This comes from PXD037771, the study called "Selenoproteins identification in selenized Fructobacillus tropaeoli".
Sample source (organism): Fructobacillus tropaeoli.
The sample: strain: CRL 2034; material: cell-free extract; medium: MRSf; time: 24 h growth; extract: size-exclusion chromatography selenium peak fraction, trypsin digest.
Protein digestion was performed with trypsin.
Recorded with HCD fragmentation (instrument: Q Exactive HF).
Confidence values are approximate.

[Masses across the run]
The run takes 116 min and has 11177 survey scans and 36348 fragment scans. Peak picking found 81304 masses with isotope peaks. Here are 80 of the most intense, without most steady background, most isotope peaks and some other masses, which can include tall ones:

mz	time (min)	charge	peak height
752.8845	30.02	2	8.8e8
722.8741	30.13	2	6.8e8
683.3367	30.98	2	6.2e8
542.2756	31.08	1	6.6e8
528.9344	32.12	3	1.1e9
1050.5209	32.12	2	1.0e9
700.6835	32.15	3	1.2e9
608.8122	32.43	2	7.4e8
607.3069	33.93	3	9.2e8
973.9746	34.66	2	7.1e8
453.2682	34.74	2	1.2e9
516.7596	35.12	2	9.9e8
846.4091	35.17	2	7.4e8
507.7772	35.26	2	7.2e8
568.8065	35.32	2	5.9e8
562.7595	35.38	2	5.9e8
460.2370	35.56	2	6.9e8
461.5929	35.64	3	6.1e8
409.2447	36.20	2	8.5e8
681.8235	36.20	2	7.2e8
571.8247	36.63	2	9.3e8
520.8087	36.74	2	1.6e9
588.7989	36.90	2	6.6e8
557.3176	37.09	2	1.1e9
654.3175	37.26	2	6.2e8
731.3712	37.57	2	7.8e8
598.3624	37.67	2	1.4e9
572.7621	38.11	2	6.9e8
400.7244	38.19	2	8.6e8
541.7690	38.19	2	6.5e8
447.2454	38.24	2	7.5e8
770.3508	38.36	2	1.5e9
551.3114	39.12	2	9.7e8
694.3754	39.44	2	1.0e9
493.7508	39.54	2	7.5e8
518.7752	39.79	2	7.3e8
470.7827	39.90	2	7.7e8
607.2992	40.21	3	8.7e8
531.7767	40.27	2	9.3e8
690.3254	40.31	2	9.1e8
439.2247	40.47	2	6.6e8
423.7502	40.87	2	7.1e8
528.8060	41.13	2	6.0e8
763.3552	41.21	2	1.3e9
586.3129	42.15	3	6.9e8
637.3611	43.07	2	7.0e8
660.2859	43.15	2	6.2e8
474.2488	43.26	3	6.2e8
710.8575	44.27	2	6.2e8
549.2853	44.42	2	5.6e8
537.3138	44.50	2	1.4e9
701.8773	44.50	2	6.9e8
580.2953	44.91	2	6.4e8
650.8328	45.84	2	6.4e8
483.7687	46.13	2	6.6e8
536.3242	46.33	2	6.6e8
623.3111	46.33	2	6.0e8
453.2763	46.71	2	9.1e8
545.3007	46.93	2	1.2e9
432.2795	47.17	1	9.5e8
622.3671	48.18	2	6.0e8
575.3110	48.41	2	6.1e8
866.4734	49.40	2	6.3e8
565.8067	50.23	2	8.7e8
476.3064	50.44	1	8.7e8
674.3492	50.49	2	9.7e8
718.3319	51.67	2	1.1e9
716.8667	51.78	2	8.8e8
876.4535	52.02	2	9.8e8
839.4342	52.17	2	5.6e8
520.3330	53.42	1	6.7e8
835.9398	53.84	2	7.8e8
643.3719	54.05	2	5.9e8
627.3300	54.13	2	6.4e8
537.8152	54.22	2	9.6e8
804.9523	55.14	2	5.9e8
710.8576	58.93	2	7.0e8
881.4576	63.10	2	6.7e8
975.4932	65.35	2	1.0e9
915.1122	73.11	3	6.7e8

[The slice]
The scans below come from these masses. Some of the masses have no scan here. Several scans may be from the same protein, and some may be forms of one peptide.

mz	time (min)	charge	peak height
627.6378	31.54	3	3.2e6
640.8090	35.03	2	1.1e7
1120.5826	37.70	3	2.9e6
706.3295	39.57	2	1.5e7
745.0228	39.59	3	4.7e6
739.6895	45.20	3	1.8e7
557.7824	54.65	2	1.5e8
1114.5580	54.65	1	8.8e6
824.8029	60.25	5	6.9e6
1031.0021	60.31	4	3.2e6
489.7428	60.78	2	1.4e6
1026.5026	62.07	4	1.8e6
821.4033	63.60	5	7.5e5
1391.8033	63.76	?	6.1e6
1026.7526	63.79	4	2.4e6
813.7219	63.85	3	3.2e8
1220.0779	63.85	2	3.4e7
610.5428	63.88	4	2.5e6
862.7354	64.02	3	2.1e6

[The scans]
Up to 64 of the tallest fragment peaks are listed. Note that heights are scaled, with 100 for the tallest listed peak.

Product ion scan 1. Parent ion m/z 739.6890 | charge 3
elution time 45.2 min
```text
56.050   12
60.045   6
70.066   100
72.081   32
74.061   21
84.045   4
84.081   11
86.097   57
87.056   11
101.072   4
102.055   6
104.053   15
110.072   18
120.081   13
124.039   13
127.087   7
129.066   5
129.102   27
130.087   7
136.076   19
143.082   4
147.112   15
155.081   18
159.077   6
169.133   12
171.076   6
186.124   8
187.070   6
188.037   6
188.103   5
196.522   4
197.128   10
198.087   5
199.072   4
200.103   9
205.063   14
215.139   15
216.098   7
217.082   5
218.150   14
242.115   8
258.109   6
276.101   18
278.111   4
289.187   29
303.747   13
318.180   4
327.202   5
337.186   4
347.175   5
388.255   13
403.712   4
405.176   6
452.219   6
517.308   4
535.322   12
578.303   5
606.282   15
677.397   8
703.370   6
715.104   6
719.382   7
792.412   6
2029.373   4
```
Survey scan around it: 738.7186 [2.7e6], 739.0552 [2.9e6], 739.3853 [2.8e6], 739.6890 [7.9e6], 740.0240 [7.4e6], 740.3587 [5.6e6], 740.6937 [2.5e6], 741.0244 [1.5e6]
Ions assigned: 147.112 = y1 | 74.061 = y1^2+ | 218.150 = y2 | 289.187 = y3 | 388.255 = y4 | 535.322 = y5 | 677.397 = y7 | 155.081 = b2 | 242.115 = b3 | 719.382 = b7 | 403.712 = b8^2+ | 129.102 = y1-H2O | 130.087 = y1-NH3 | 337.186 = b4-H2O | 127.087 = a2 | 143.082 = internal-AA | 159.077 = internal-DA-CO | 187.070 = internal-DA | 188.103 = internal-NT-CO | 198.087 = internal-NT-H2O | 216.098 = internal-NT | 258.109 = internal-ADA | 318.180 = internal-AFV | 405.176 = internal-DAAF | 60.045 = S immonium | 70.066 = P immonium | 72.081 = V immonium | 84.081 = K-NH3 immonium | 86.097 = L/I immonium | 87.056 = N immonium | 104.053 = M immonium | 110.072 = H immonium | 120.081 = F immonium
Call: PGSINHISMNTSDADAAFVAAK (prob. 99%)
Protein: Lactoylglutathione lyase-like protein (FTRO_0013530, A0A3F3GZ87)

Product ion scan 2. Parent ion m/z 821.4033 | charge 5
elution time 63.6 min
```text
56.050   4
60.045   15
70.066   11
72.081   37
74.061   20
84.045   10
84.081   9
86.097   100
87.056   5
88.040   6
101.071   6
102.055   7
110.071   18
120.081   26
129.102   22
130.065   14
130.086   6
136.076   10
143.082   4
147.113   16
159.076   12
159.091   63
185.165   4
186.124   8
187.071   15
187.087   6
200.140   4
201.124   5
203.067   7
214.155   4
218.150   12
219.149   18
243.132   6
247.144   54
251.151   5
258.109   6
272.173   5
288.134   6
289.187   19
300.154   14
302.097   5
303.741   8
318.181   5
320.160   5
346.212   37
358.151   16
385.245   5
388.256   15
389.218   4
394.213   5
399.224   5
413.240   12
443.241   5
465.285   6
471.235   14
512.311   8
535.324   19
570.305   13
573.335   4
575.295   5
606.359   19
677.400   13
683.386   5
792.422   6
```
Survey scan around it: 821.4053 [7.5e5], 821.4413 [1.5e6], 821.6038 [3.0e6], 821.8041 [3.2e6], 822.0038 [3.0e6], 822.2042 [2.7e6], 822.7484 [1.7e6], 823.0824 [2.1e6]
Compared with scan 1, this peptide measures about 1885.93 Da heavier. The peaks in common include scan 1's y1, y1^2+, y2, y3, y4, y5 and y7.
Ions assigned: 147.113 = y1 | 74.061 = y1^2+ | 218.150 = y2 | 289.187 = y3 | 388.256 = y4 | 535.324 = y5 | 606.359 = y6 | 677.400 = y7 | 792.422 = y8 | 358.151 = b3 | 471.235 = b4 | 570.305 = b5 | 683.386 = b6 | 129.102 = y1-H2O | 130.086 = y1-NH3 | 200.140 = y2-H2O | 201.124 = y2-NH3 | 443.241 = a4 | 143.082 = internal-AA | 159.076 = internal-GT | 186.124 = internal-GK | 187.071 = internal-EG | 203.067 = internal-SD | 219.149 = internal-FV-CO | 243.132 = internal-IE | 247.144 = internal-FV | 251.151 = internal-HL | 258.109 = internal-ADA | 288.134 = internal-TW | 302.097 = internal-DEG | 318.181 = internal-AFV | 389.218 = internal-AAFV | 60.045 = S immonium | 70.066 = P immonium | 72.081 = V immonium | 84.045 = E-H2O immonium | 84.081 = K-NH3 immonium | 86.097 = L/I immonium | 87.056 = N immonium | 88.040 = D immonium | 102.055 = E immonium | 110.071 = H immonium | 120.081 = F immonium | 136.076 = Y immonium | 159.091 = W immonium
Call: YGHLVIETWLSDEGTGKPGSINHISMNTSDADAAFVAAK (prob. 90%)
Protein: Lactoylglutathione lyase-like protein (FTRO_0013530, A0A3F3GZ87)

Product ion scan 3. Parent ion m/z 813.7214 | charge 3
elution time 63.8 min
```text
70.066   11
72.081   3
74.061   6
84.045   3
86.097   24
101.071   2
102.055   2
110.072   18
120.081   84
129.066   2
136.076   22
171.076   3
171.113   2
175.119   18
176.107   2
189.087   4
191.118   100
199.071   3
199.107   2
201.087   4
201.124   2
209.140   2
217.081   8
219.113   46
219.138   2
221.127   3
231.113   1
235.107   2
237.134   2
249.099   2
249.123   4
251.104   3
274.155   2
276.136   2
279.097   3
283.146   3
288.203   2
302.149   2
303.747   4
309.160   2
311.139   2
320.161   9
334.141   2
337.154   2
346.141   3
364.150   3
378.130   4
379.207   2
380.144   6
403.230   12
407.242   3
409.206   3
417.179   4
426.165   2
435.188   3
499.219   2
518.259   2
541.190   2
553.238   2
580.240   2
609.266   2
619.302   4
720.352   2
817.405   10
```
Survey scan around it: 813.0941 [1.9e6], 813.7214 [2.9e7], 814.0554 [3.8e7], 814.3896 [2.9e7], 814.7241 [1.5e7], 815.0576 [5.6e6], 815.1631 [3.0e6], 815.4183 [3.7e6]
Ions assigned: 175.119 = y1 | 403.230 = y3 | 518.259 = y4 | 619.302 = y5 | 720.352 = y6 | 817.405 = y7 | 409.206 = y7^2+ | 219.113 = b2 | 320.161 = b3 | 435.188 = b4 | 302.149 = b3-H2O | 417.179 = b4-H2O | 580.240 = b5-H2O | 191.118 = a2 | 171.113 = internal-GI | 189.087 = internal-TD-CO | 199.071 = internal-TD-H2O | 199.107 = internal-PT | 209.140 = internal-HV-CO | 217.081 = internal-TD | 221.127 = internal-FT-CO | 231.113 = internal-FT-H2O | 237.134 = internal-HV | 249.123 = internal-FT | 251.104 = internal-DY-CO | 279.097 = internal-DY | 283.146 = internal-YF-CO | 311.139 = internal-YF | 346.141 = internal-FTD-H2O | 364.150 = internal-FTD | 378.130 = internal-FDD | 379.207 = internal-IQH | 380.144 = internal-TDY | 407.242 = internal-HVGI | 426.165 = internal-DYF | 541.190 = internal-DYFD | 70.066 = P immonium | 72.081 = V immonium | 74.061 = T immonium | 84.045 = Q-NH3 immonium | 86.097 = L/I immonium | 101.071 = Q immonium | 110.072 = H immonium | 120.081 = F immonium | 136.076 = Y immonium
Call: AFTDYFDDIQHVGIPTTDLDR (prob. 90%)
Protein: Lactoylglutathione lyase-like protein (FTRO_0013530, A0A3F3GZ87)

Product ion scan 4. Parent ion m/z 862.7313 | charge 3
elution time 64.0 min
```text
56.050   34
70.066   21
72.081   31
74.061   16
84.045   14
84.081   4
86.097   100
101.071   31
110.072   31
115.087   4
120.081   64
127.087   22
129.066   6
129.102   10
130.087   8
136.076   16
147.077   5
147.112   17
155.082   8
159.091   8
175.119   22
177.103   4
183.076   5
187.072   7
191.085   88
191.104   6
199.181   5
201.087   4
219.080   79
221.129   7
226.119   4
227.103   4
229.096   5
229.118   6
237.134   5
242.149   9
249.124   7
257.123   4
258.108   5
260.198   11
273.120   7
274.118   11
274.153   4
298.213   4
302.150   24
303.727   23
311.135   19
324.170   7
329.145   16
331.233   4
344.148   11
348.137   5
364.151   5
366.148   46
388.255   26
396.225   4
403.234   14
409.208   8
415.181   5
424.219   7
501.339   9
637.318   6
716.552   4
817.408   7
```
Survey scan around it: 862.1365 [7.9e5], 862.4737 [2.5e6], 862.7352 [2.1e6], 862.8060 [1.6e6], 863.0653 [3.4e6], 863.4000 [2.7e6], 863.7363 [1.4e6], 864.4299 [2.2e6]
Against scan 3, this peptide measures about 147.03 Da heavier. The peaks in common include scan 3's y1, y3, y7 and y7^2+. Moved by the same mass: scan 3's b2 to 366.148 (b3 here).
Ions assigned: 175.119 = y1 | 403.234 = y3 | 817.408 = y7 | 409.208 = y7^2+ | 219.080 = b2 | 366.148 = b3 | 273.120 = y2-NH3 | 155.082 = b2-CH4SO | 302.150 = b3-CH4SO | 348.137 = b3-H2O | 191.085 = a2 | 221.129 = internal-FT-CO | 229.118 = internal-DI | 237.134 = internal-HV | 242.149 = internal-IQ | 249.124 = internal-FT | 344.148 = internal-DDI | 364.151 = internal-FTD | 415.181 = internal-PTTD | 70.066 = P immonium | 72.081 = V immonium | 74.061 = T immonium | 84.045 = Q-NH3 immonium | 86.097 = L/I immonium | 101.071 = Q immonium | 110.072 = H immonium | 120.081 = F immonium | 136.076 = Y immonium
Call: M[Oxidation]AFTDYFDDIQHVGIPTTDLDR (prob. 60%)
Protein: Lactoylglutathione lyase-like protein (FTRO_0013530, A0A3F3GZ87), if the peptide is right

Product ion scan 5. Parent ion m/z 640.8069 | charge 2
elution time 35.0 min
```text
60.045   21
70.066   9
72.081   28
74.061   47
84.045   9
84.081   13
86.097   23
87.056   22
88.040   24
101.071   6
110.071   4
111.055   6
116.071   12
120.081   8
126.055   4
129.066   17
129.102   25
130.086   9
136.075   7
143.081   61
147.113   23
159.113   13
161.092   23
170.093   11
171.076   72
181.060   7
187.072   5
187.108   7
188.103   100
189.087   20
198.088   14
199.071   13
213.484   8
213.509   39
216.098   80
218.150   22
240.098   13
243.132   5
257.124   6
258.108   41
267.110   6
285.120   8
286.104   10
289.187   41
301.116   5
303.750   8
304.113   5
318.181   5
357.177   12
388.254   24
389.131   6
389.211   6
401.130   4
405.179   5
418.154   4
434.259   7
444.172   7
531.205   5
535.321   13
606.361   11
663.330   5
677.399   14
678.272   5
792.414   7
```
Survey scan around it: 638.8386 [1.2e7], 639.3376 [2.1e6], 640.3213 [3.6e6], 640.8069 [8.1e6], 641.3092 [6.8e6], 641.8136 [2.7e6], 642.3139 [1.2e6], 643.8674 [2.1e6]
Against scan 1, the neutral mass is about 936.45 Da lighter. The peaks in common include scan 1's y1, y2, y3, y4, y5 and y7.
Ions assigned: 147.113 = y1 | 218.150 = y2 | 289.187 = y3 | 388.254 = y4 | 535.321 = y5 | 606.361 = y6 | 677.399 = y7 | 216.098 = b2 | 418.154 = b4 | 129.102 = y1-H2O | 130.086 = y1-NH3 | 198.088 = b2-H2O | 199.071 = b2-NH3 | 285.120 = b3-H2O | 286.104 = b3-NH3 | 401.130 = b4-NH3 | 87.056 = a1 | 188.103 = a2 | 143.081 = internal-AA | 161.092 = internal-TS-CO | 171.076 = internal-TS-H2O | 187.072 = internal-DA | 189.087 = internal-TS | 258.108 = internal-ADA | 304.113 = internal-TSD | 318.181 = internal-AFV | 389.131 = internal-SDAD | 405.179 = internal-DAAF | 60.045 = S immonium | 72.081 = V immonium | 74.061 = T immonium | 84.081 = K-NH3 immonium | 88.040 = D immonium | 120.081 = F immonium
Call: NTSDADAAFVAAK (prob. 99%)
Protein: Lactoylglutathione lyase-like protein (FTRO_0013530, A0A3F3GZ87)

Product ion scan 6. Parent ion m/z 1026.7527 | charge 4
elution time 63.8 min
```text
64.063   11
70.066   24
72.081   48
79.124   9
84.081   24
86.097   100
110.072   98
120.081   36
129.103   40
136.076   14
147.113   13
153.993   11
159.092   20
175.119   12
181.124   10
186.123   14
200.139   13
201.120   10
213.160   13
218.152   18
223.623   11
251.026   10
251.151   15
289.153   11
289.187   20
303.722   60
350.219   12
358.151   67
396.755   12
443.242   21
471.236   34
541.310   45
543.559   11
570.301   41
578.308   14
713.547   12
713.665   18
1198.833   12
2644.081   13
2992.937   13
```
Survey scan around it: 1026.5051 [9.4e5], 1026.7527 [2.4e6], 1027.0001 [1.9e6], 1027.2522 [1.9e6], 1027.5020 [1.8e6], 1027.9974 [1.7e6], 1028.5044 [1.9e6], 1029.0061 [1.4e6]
Ions assigned: 147.113 = y1 | 218.152 = y2 | 289.187 = y3 | 358.151 = b3 | 471.236 = b4 | 570.301 = b5 | 129.103 = y1-H2O | 200.139 = y2-H2O | 201.120 = y2-NH3 | 443.242 = a4 | 186.123 = internal-GK | 213.160 = internal-LV | 251.151 = internal-HL | 350.219 = internal-HLV | 70.066 = P immonium | 72.081 = V immonium | 84.081 = K-NH3 immonium | 86.097 = L/I immonium | 110.072 = H immonium | 120.081 = F immonium | 136.076 = Y immonium | 159.092 = W immonium
Call: YGHLVIETWLSDEGTGKPGSINHISMNTSDADAAFVAAK selected as M+1 (prob. 55%)
Protein: Lactoylglutathione lyase-like protein (FTRO_0013530, A0A3F3GZ87), if the peptide is right

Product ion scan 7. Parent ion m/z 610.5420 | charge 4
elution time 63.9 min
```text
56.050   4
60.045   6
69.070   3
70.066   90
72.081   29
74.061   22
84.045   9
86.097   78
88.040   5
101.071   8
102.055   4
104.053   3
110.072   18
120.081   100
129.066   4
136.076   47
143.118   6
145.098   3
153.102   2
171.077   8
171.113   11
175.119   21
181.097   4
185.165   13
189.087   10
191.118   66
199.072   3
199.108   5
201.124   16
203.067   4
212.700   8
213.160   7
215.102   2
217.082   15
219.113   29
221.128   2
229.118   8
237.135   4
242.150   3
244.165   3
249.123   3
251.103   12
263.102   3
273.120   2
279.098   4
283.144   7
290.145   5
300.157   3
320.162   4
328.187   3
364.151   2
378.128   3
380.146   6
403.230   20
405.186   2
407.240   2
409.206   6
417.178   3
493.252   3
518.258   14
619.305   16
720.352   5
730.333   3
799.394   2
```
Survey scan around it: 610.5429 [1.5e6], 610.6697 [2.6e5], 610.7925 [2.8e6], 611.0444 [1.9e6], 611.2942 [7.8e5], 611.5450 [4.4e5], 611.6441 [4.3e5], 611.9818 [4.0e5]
The same neutral mass as scan 3, at another charge and at about the same time. Recurring here: that scan's b2, b3, y1, y3, y4, y5, y6 and y7^2+.
Ions assigned: 175.119 = y1 | 290.145 = y2 | 403.230 = y3 | 518.258 = y4 | 619.305 = y5 | 720.352 = y6 | 409.206 = y7^2+ | 219.113 = b2 | 320.162 = b3 | 273.120 = y2-NH3 | 799.394 = y7-H2O | 417.178 = b4-H2O | 191.118 = a2 | 143.118 = internal-GI-CO | 171.113 = internal-GI | 181.097 = internal-PT-H2O | 189.087 = internal-TD-CO | 199.072 = internal-TD-H2O | 199.108 = internal-PT | 201.124 = internal-DI-CO | 217.082 = internal-TD | 221.128 = internal-FT-CO | 229.118 = internal-DI | 237.135 = internal-HV | 242.150 = internal-IQ | 249.123 = internal-FT | 251.103 = internal-DY-CO | 263.102 = internal-FD | 279.098 = internal-DY | 300.157 = internal-PTT | 364.151 = internal-FTD | 378.128 = internal-FDD | 380.146 = internal-TDY | 407.240 = internal-HVGI | 70.066 = P immonium | 72.081 = V immonium | 74.061 = T immonium | 84.045 = Q-NH3 immonium | 86.097 = L/I immonium | 88.040 = D immonium | 101.071 = Q immonium | 110.072 = H immonium | 120.081 = F immonium | 136.076 = Y immonium
Call: AFTDYFDDIQHVGIPTTDLDR (prob. 90%)
Protein: Lactoylglutathione lyase-like protein (FTRO_0013530, A0A3F3GZ87)

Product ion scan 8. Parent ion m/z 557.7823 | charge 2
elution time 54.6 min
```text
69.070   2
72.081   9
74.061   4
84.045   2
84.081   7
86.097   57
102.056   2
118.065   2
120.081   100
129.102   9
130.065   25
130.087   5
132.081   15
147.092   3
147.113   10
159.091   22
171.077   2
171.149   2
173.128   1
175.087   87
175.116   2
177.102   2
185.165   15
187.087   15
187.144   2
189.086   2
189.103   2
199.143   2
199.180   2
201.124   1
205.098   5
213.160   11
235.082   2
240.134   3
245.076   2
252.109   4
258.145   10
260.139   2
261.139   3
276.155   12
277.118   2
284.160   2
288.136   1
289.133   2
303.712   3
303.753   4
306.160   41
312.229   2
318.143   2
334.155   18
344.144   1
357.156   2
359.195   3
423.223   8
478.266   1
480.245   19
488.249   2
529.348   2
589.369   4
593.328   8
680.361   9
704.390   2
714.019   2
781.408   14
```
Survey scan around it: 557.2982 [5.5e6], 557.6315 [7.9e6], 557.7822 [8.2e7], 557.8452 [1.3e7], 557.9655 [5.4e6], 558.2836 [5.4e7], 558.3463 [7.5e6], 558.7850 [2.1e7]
Ions assigned: 147.113 = y1 | 276.155 = y2 | 423.223 = y3 | 480.245 = y4 | 593.328 = y5 | 680.361 = y6 | 781.408 = y7 | 334.155 = b2 | 129.102 = y1-H2O | 130.087 = y1-NH3 | 258.145 = y2-H2O | 306.160 = a2 | 171.077 = internal-TS-H2O | 173.128 = internal-SI-CO | 177.102 = internal-GF-CO | 189.086 = internal-TS | 201.124 = internal-SI | 205.098 = internal-GF | 260.139 = internal-WT-CO | 277.118 = internal-FE | 288.136 = internal-WT | 359.195 = internal-TSIG | 488.249 = internal-WTSI | 74.061 = T immonium | 84.045 = E-H2O immonium | 84.081 = K-NH3 immonium | 86.097 = L/I immonium | 102.056 = E immonium | 120.081 = F immonium | 159.091 = W immonium
Call: FWTSIGFEK (prob. 99%)
Protein: Lactoylglutathione lyase-like protein (FTRO_0013530, A0A3F3GZ87)

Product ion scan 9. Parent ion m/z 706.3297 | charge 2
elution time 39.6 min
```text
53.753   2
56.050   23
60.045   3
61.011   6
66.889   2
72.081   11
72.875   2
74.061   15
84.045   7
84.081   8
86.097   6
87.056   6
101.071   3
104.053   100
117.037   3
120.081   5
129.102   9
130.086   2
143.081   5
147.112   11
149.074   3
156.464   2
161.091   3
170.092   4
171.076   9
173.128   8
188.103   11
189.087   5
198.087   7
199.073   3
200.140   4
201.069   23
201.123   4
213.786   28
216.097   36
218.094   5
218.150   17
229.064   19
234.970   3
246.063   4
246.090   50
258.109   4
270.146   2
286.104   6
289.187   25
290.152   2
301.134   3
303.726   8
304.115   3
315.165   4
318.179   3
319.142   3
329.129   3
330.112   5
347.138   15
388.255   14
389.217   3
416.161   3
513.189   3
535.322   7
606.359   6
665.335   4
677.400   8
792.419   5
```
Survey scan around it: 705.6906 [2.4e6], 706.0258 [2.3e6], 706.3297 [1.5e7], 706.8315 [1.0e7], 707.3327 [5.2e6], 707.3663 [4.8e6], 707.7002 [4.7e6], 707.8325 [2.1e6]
Relative to scan 5, this peptide measures about 131.05 Da heavier. Shared peaks include that scan's y1, y2, y3, y4, y5, y6 and y7. Shifted by that mass: scan 5's b2 to 347.138 (b3 here).
Ions assigned: 147.112 = y1 | 218.150 = y2 | 289.187 = y3 | 388.255 = y4 | 535.322 = y5 | 606.359 = y6 | 677.400 = y7 | 792.419 = y8 | 246.090 = b2 | 347.138 = b3 | 129.102 = y1-H2O | 130.086 = y1-NH3 | 200.140 = y2-H2O | 201.123 = y2-NH3 | 229.064 = b2-NH3 | 329.129 = b3-H2O | 330.112 = b3-NH3 | 416.161 = b4-H2O | 218.094 = a2 | 319.142 = a3 | 143.081 = internal-AA | 161.091 = internal-TS-CO | 171.076 = internal-TS-H2O | 188.103 = internal-NT-CO | 189.087 = internal-TS | 198.087 = internal-NT-H2O | 216.097 = internal-NT | 258.109 = internal-ADA | 286.104 = internal-TSD-H2O | 290.152 = internal-AAF | 304.115 = internal-TSD | 318.179 = internal-AFV | 389.217 = internal-AAFV | 60.045 = S immonium | 72.081 = V immonium | 74.061 = T immonium | 84.081 = K-NH3 immonium | 87.056 = N immonium | 104.053 = M immonium | 120.081 = F immonium
Call: MNTSDADAAFVAAK (prob. 99%)
Protein: Lactoylglutathione lyase-like protein (FTRO_0013530, A0A3F3GZ87)

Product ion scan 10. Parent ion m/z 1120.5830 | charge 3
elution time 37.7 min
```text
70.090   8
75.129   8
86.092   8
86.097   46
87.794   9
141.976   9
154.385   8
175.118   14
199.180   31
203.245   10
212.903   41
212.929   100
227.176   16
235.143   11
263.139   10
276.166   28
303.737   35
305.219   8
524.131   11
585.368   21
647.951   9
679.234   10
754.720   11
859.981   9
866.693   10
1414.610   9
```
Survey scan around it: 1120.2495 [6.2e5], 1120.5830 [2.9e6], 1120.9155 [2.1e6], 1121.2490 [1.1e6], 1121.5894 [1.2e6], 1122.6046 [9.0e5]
Ions assigned: none
Call: not identified

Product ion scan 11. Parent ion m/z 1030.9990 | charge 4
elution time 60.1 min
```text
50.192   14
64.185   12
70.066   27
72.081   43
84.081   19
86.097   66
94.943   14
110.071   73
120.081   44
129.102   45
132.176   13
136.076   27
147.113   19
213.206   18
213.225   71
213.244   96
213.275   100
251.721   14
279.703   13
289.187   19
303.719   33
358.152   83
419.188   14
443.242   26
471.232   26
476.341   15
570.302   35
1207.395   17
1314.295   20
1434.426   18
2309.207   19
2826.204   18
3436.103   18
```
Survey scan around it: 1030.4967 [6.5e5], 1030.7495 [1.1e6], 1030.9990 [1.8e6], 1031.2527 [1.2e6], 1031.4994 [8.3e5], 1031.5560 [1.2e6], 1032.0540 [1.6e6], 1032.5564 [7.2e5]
Ions assigned: 147.113 = y1 | 289.187 = y3 | 358.152 = b3 | 471.232 = b4 | 570.302 = b5 | 129.102 = y1-H2O | 443.242 = a4 | 70.066 = P immonium | 72.081 = V immonium | 84.081 = K-NH3 immonium | 86.097 = L/I immonium | 110.071 = H immonium | 120.081 = F immonium | 136.076 = Y immonium
Call: YGHLVIETWLSDEGTGKPGSINHISM[Oxidation]NTSDADAAFVAAK selected as M+2 (prob. 30%); or YGHLVIETWLSDEGTGKPGSINHISM[Oxidation]N[Deamidated]TSDADAAFVAAK selected as M+1 (prob. 15%); or YGHLVIETWLSDEGTGKPGSIN[Deamidated]HISM[Oxidation]NTSDADAAFVAAK selected as M+1 (prob. 15%)
Protein: Lactoylglutathione lyase-like protein (FTRO_0013530, A0A3F3GZ87), if the peptide is right

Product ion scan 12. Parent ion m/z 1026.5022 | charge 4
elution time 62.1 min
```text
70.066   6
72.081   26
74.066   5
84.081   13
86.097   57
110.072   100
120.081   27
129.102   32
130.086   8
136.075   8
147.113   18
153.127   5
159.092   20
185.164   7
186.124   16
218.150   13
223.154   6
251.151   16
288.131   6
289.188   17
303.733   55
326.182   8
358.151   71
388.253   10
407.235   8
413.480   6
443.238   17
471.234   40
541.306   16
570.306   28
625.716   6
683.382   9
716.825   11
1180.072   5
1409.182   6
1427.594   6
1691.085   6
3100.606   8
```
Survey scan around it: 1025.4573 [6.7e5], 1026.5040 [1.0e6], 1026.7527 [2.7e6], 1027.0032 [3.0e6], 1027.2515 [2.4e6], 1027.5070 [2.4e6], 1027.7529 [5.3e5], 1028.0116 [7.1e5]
Same neutral mass as scan 2, in a different charge state, but 2 min earlier. Shared peaks include scan 2's b3, b4, b5, b6, y1, y2, y3 and y4.
Ions assigned: 147.113 = y1 | 218.150 = y2 | 289.188 = y3 | 388.253 = y4 | 358.151 = b3 | 471.234 = b4 | 570.306 = b5 | 683.382 = b6 | 129.102 = y1-H2O | 130.086 = y1-NH3 | 443.238 = a4 | 186.124 = internal-GK | 223.154 = internal-HL-CO | 251.151 = internal-HL | 288.131 = internal-TW | 70.066 = P immonium | 72.081 = V immonium | 84.081 = K-NH3 immonium | 86.097 = L/I immonium | 110.072 = H immonium | 120.081 = F immonium | 136.075 = Y immonium | 159.092 = W immonium
Call: YGHLVIETWLSDEGTGKPGSINHISMNTSDADAAFVAAK (prob. 60%)
Protein: Lactoylglutathione lyase-like protein (FTRO_0013530, A0A3F3GZ87), if the peptide is right

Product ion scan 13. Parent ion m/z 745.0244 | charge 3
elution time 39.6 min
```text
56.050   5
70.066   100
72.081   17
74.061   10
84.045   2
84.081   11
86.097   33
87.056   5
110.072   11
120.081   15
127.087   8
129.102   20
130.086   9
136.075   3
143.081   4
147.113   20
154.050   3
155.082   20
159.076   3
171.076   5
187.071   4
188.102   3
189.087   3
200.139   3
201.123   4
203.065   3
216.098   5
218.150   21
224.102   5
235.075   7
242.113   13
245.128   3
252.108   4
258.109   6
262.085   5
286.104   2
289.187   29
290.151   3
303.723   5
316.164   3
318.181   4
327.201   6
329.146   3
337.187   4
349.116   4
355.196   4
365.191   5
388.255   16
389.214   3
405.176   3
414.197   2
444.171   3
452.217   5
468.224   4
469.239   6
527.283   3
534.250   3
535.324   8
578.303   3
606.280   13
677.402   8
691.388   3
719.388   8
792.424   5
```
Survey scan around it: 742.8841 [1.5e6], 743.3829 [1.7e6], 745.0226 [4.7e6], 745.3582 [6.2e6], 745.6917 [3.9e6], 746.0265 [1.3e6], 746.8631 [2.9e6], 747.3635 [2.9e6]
Against scan 1, the neutral mass is about 16.01 Da heavier. The peaks in common include that scan's b7, y1, y1^2+, y2, y3, y4, y5 and y7.
Ions assigned: 147.113 = y1 | 74.061 = y1^2+ | 218.150 = y2 | 289.187 = y3 | 388.255 = y4 | 535.324 = y5 | 677.402 = y7 | 792.424 = y8 | 155.082 = b2 | 242.113 = b3 | 355.196 = b4 | 469.239 = b5 | 719.388 = b7 | 534.250 = b10^2+ | 129.102 = y1-H2O | 130.086 = y1-NH3 | 200.139 = y2-H2O | 201.123 = y2-NH3 | 224.102 = b3-H2O | 337.187 = b4-H2O | 452.217 = b5-NH3 | 468.224 = b9-H2O^2+ | 127.087 = a2 | 327.201 = a4 | 691.388 = a7 | 143.081 = internal-AA | 159.076 = internal-DA-CO | 171.076 = internal-TS-H2O | 187.071 = internal-DA | 188.102 = internal-NT-CO | 189.087 = internal-TS | 203.065 = internal-SD | 216.098 = internal-NT | 235.075 = internal-SM[Oxidation] | 252.108 = internal-NH | 258.109 = internal-ADA | 262.085 = internal-M[Oxidation]N | 290.151 = internal-AAF | 318.181 = internal-AFV | 329.146 = internal-ADAA | 349.116 = internal-SM[Oxidation]N | 365.191 = internal-INH | 405.176 = internal-DAAF | 70.066 = P immonium | 72.081 = V immonium | 84.081 = K-NH3 immonium | 86.097 = L/I immonium | 87.056 = N immonium | 110.072 = H immonium | 120.081 = F immonium
Call: PGSINHISM[Oxidation]NTSDADAAFVAAK (prob. 99%)
Protein: Lactoylglutathione lyase-like protein (FTRO_0013530, A0A3F3GZ87)

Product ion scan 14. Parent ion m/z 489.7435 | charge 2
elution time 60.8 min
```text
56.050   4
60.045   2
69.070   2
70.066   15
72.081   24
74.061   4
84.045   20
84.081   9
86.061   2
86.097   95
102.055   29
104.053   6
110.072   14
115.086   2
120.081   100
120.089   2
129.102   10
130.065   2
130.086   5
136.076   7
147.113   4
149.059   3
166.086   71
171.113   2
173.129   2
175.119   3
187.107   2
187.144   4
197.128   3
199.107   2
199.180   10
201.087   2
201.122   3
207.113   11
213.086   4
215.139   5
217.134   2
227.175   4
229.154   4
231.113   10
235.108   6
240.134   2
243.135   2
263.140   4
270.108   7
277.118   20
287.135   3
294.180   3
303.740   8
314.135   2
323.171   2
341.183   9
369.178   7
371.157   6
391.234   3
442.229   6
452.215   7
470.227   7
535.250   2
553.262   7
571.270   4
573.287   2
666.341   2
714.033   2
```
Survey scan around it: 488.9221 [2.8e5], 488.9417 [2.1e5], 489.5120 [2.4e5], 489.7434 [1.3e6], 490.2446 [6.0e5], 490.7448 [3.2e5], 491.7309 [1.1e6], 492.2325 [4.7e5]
Ions assigned: 166.086 = y1 | 199.107 = b2 | 314.135 = b3 | 371.157 = b4 | 470.227 = b5 | 571.270 = b6 | 277.118 = y2-H2O | 452.215 = b5-H2O | 553.262 = b6-H2O | 666.341 = b7-H2O | 74.061 = a1 | 171.113 = a2 | 442.229 = a5 | 173.129 = internal-VT-CO | 187.144 = internal-TL-CO | 197.128 = internal-TL-H2O | 201.122 = internal-VT | 213.086 = internal-PD | 215.139 = internal-TL | 243.135 = internal-LE | 270.108 = internal-PDG | 369.178 = internal-PDGV | 70.066 = P immonium | 72.081 = V immonium | 84.045 = E-H2O immonium | 86.097 = L/I immonium | 102.055 = E immonium | 120.081 = F immonium
Call: TPDGVTLEF (prob. 99%)
Protein: Lactoylglutathione lyase-like protein (FTRO_0013530, A0A3F3GZ87)

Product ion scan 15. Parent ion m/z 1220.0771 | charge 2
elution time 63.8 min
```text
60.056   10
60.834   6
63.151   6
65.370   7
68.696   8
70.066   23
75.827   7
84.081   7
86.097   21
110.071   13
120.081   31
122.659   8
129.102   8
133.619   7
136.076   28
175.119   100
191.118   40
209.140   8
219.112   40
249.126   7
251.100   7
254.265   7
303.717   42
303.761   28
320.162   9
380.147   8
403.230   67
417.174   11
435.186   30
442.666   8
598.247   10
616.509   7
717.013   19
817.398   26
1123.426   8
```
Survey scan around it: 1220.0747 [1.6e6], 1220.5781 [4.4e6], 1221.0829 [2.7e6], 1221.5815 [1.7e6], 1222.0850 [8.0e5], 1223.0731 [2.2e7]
Same neutral mass as scan 7, at another charge and at about the same time. The peaks in common include that scan's b2, b3, y1 and y3.
Ions assigned: 175.119 = y1 | 403.230 = y3 | 817.398 = y7 | 219.112 = b2 | 320.162 = b3 | 435.186 = b4 | 598.247 = b5 | 417.174 = b4-H2O | 191.118 = a2 | 380.147 = internal-TDY | 70.066 = P immonium | 86.097 = L/I immonium | 110.071 = H immonium | 120.081 = F immonium | 136.076 = Y immonium
Call: AFTDYFDDIQHVGIPTTDLDR (prob. 90%)
Protein: Lactoylglutathione lyase-like protein (FTRO_0013530, A0A3F3GZ87)

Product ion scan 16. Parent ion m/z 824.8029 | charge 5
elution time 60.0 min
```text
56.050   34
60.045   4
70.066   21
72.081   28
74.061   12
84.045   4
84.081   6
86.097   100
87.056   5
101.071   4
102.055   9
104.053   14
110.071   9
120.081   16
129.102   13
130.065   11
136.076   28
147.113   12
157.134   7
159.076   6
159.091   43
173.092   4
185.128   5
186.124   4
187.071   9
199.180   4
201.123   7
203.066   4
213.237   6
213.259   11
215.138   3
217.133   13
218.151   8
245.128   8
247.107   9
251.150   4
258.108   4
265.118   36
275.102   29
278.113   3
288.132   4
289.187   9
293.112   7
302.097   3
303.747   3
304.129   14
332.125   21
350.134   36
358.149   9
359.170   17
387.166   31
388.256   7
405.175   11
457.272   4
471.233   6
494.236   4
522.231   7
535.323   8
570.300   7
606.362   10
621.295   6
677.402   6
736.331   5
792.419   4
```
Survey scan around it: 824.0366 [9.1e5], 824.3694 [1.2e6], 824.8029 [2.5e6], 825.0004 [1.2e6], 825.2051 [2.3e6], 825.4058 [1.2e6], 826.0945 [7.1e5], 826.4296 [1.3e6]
Ions assigned: 147.113 = y1 | 74.061 = y1^2+ | 218.151 = y2 | 289.187 = y3 | 388.256 = y4 | 535.323 = y5 | 606.362 = y6 | 677.402 = y7 | 792.419 = y8 | 358.149 = b3 | 471.233 = b4 | 570.300 = b5 | 129.102 = y1-H2O | 201.123 = y2-NH3 | 159.076 = internal-GT | 186.124 = internal-GK | 187.071 = internal-EG | 203.066 = internal-SD | 251.150 = internal-HL | 258.108 = internal-ADA | 288.132 = internal-TW | 302.097 = internal-DEG | 405.175 = internal-DAAF | 60.045 = S immonium | 70.066 = P immonium | 72.081 = V immonium | 84.045 = E-H2O immonium | 84.081 = K-NH3 immonium | 86.097 = L/I immonium | 87.056 = N immonium | 102.055 = E immonium | 104.053 = M immonium | 110.071 = H immonium | 120.081 = F immonium | 136.076 = Y immonium | 159.091 = W immonium
Call: YGHLVIETWLSDEGTGKPGSINHISM[Oxidation]NTSDADAAFVAAK selected as M+1 (prob. 85%)
Protein: Lactoylglutathione lyase-like protein (FTRO_0013530, A0A3F3GZ87)

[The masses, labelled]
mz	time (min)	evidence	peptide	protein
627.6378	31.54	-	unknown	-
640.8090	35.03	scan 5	NTSDADAAFVAAK	Lactoylglutathione lyase-like protein (A0A3F3GZ87)
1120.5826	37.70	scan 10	unknown	-
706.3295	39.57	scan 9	MNTSDADAAFVAAK	Lactoylglutathione lyase-like protein (A0A3F3GZ87)
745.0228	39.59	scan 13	PGSINHISM[Oxidation]NTSDADAAFVAAK	Lactoylglutathione lyase-like protein (A0A3F3GZ87)
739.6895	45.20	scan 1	PGSINHISMNTSDADAAFVAAK	Lactoylglutathione lyase-like protein (A0A3F3GZ87)
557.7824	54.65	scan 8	FWTSIGFEK	Lactoylglutathione lyase-like protein (A0A3F3GZ87)
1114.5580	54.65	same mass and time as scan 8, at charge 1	FWTSIGFEK	Lactoylglutathione lyase-like protein (A0A3F3GZ87)
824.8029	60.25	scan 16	YGHLVIETWLSDEGTGKPGSINHISM[Oxidation]NTSDADAAFVAAK selected as M+1	Lactoylglutathione lyase-like protein (A0A3F3GZ87)
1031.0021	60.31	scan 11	YGHLVIETWLSDEGTGKPGSINHISM[Oxidation]NTSDADAAFVAAK selected as M+2 (only a guess)	Lactoylglutathione lyase-like protein (A0A3F3GZ87), if the peptide is right
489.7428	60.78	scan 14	TPDGVTLEF	Lactoylglutathione lyase-like protein (A0A3F3GZ87)
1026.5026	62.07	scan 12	YGHLVIETWLSDEGTGKPGSINHISMNTSDADAAFVAAK (uncertain)	Lactoylglutathione lyase-like protein (A0A3F3GZ87), if the peptide is right
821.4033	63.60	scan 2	YGHLVIETWLSDEGTGKPGSINHISMNTSDADAAFVAAK	Lactoylglutathione lyase-like protein (A0A3F3GZ87)
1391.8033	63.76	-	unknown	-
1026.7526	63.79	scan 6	YGHLVIETWLSDEGTGKPGSINHISMNTSDADAAFVAAK selected as M+1 (uncertain)	Lactoylglutathione lyase-like protein (A0A3F3GZ87), if the peptide is right
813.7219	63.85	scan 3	AFTDYFDDIQHVGIPTTDLDR	Lactoylglutathione lyase-like protein (A0A3F3GZ87)
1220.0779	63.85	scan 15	AFTDYFDDIQHVGIPTTDLDR	Lactoylglutathione lyase-like protein (A0A3F3GZ87)
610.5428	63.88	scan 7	AFTDYFDDIQHVGIPTTDLDR	Lactoylglutathione lyase-like protein (A0A3F3GZ87)
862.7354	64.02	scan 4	M[Oxidation]AFTDYFDDIQHVGIPTTDLDR (uncertain)	Lactoylglutathione lyase-like protein (A0A3F3GZ87), if the peptide is right

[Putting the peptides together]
- Scans 1, 2, 3, 5, 7, 8, 9, 13, 14, 15 and 16: 7 peptides of Lactoylglutathione lyase-like protein (FTRO_0013530, A0A3F3GZ87). These scans cover residues 2-22, 26-34, 49-87 and 115-123 of its 129 residues. Scans 4, 6, 11 and 12 may belong here too.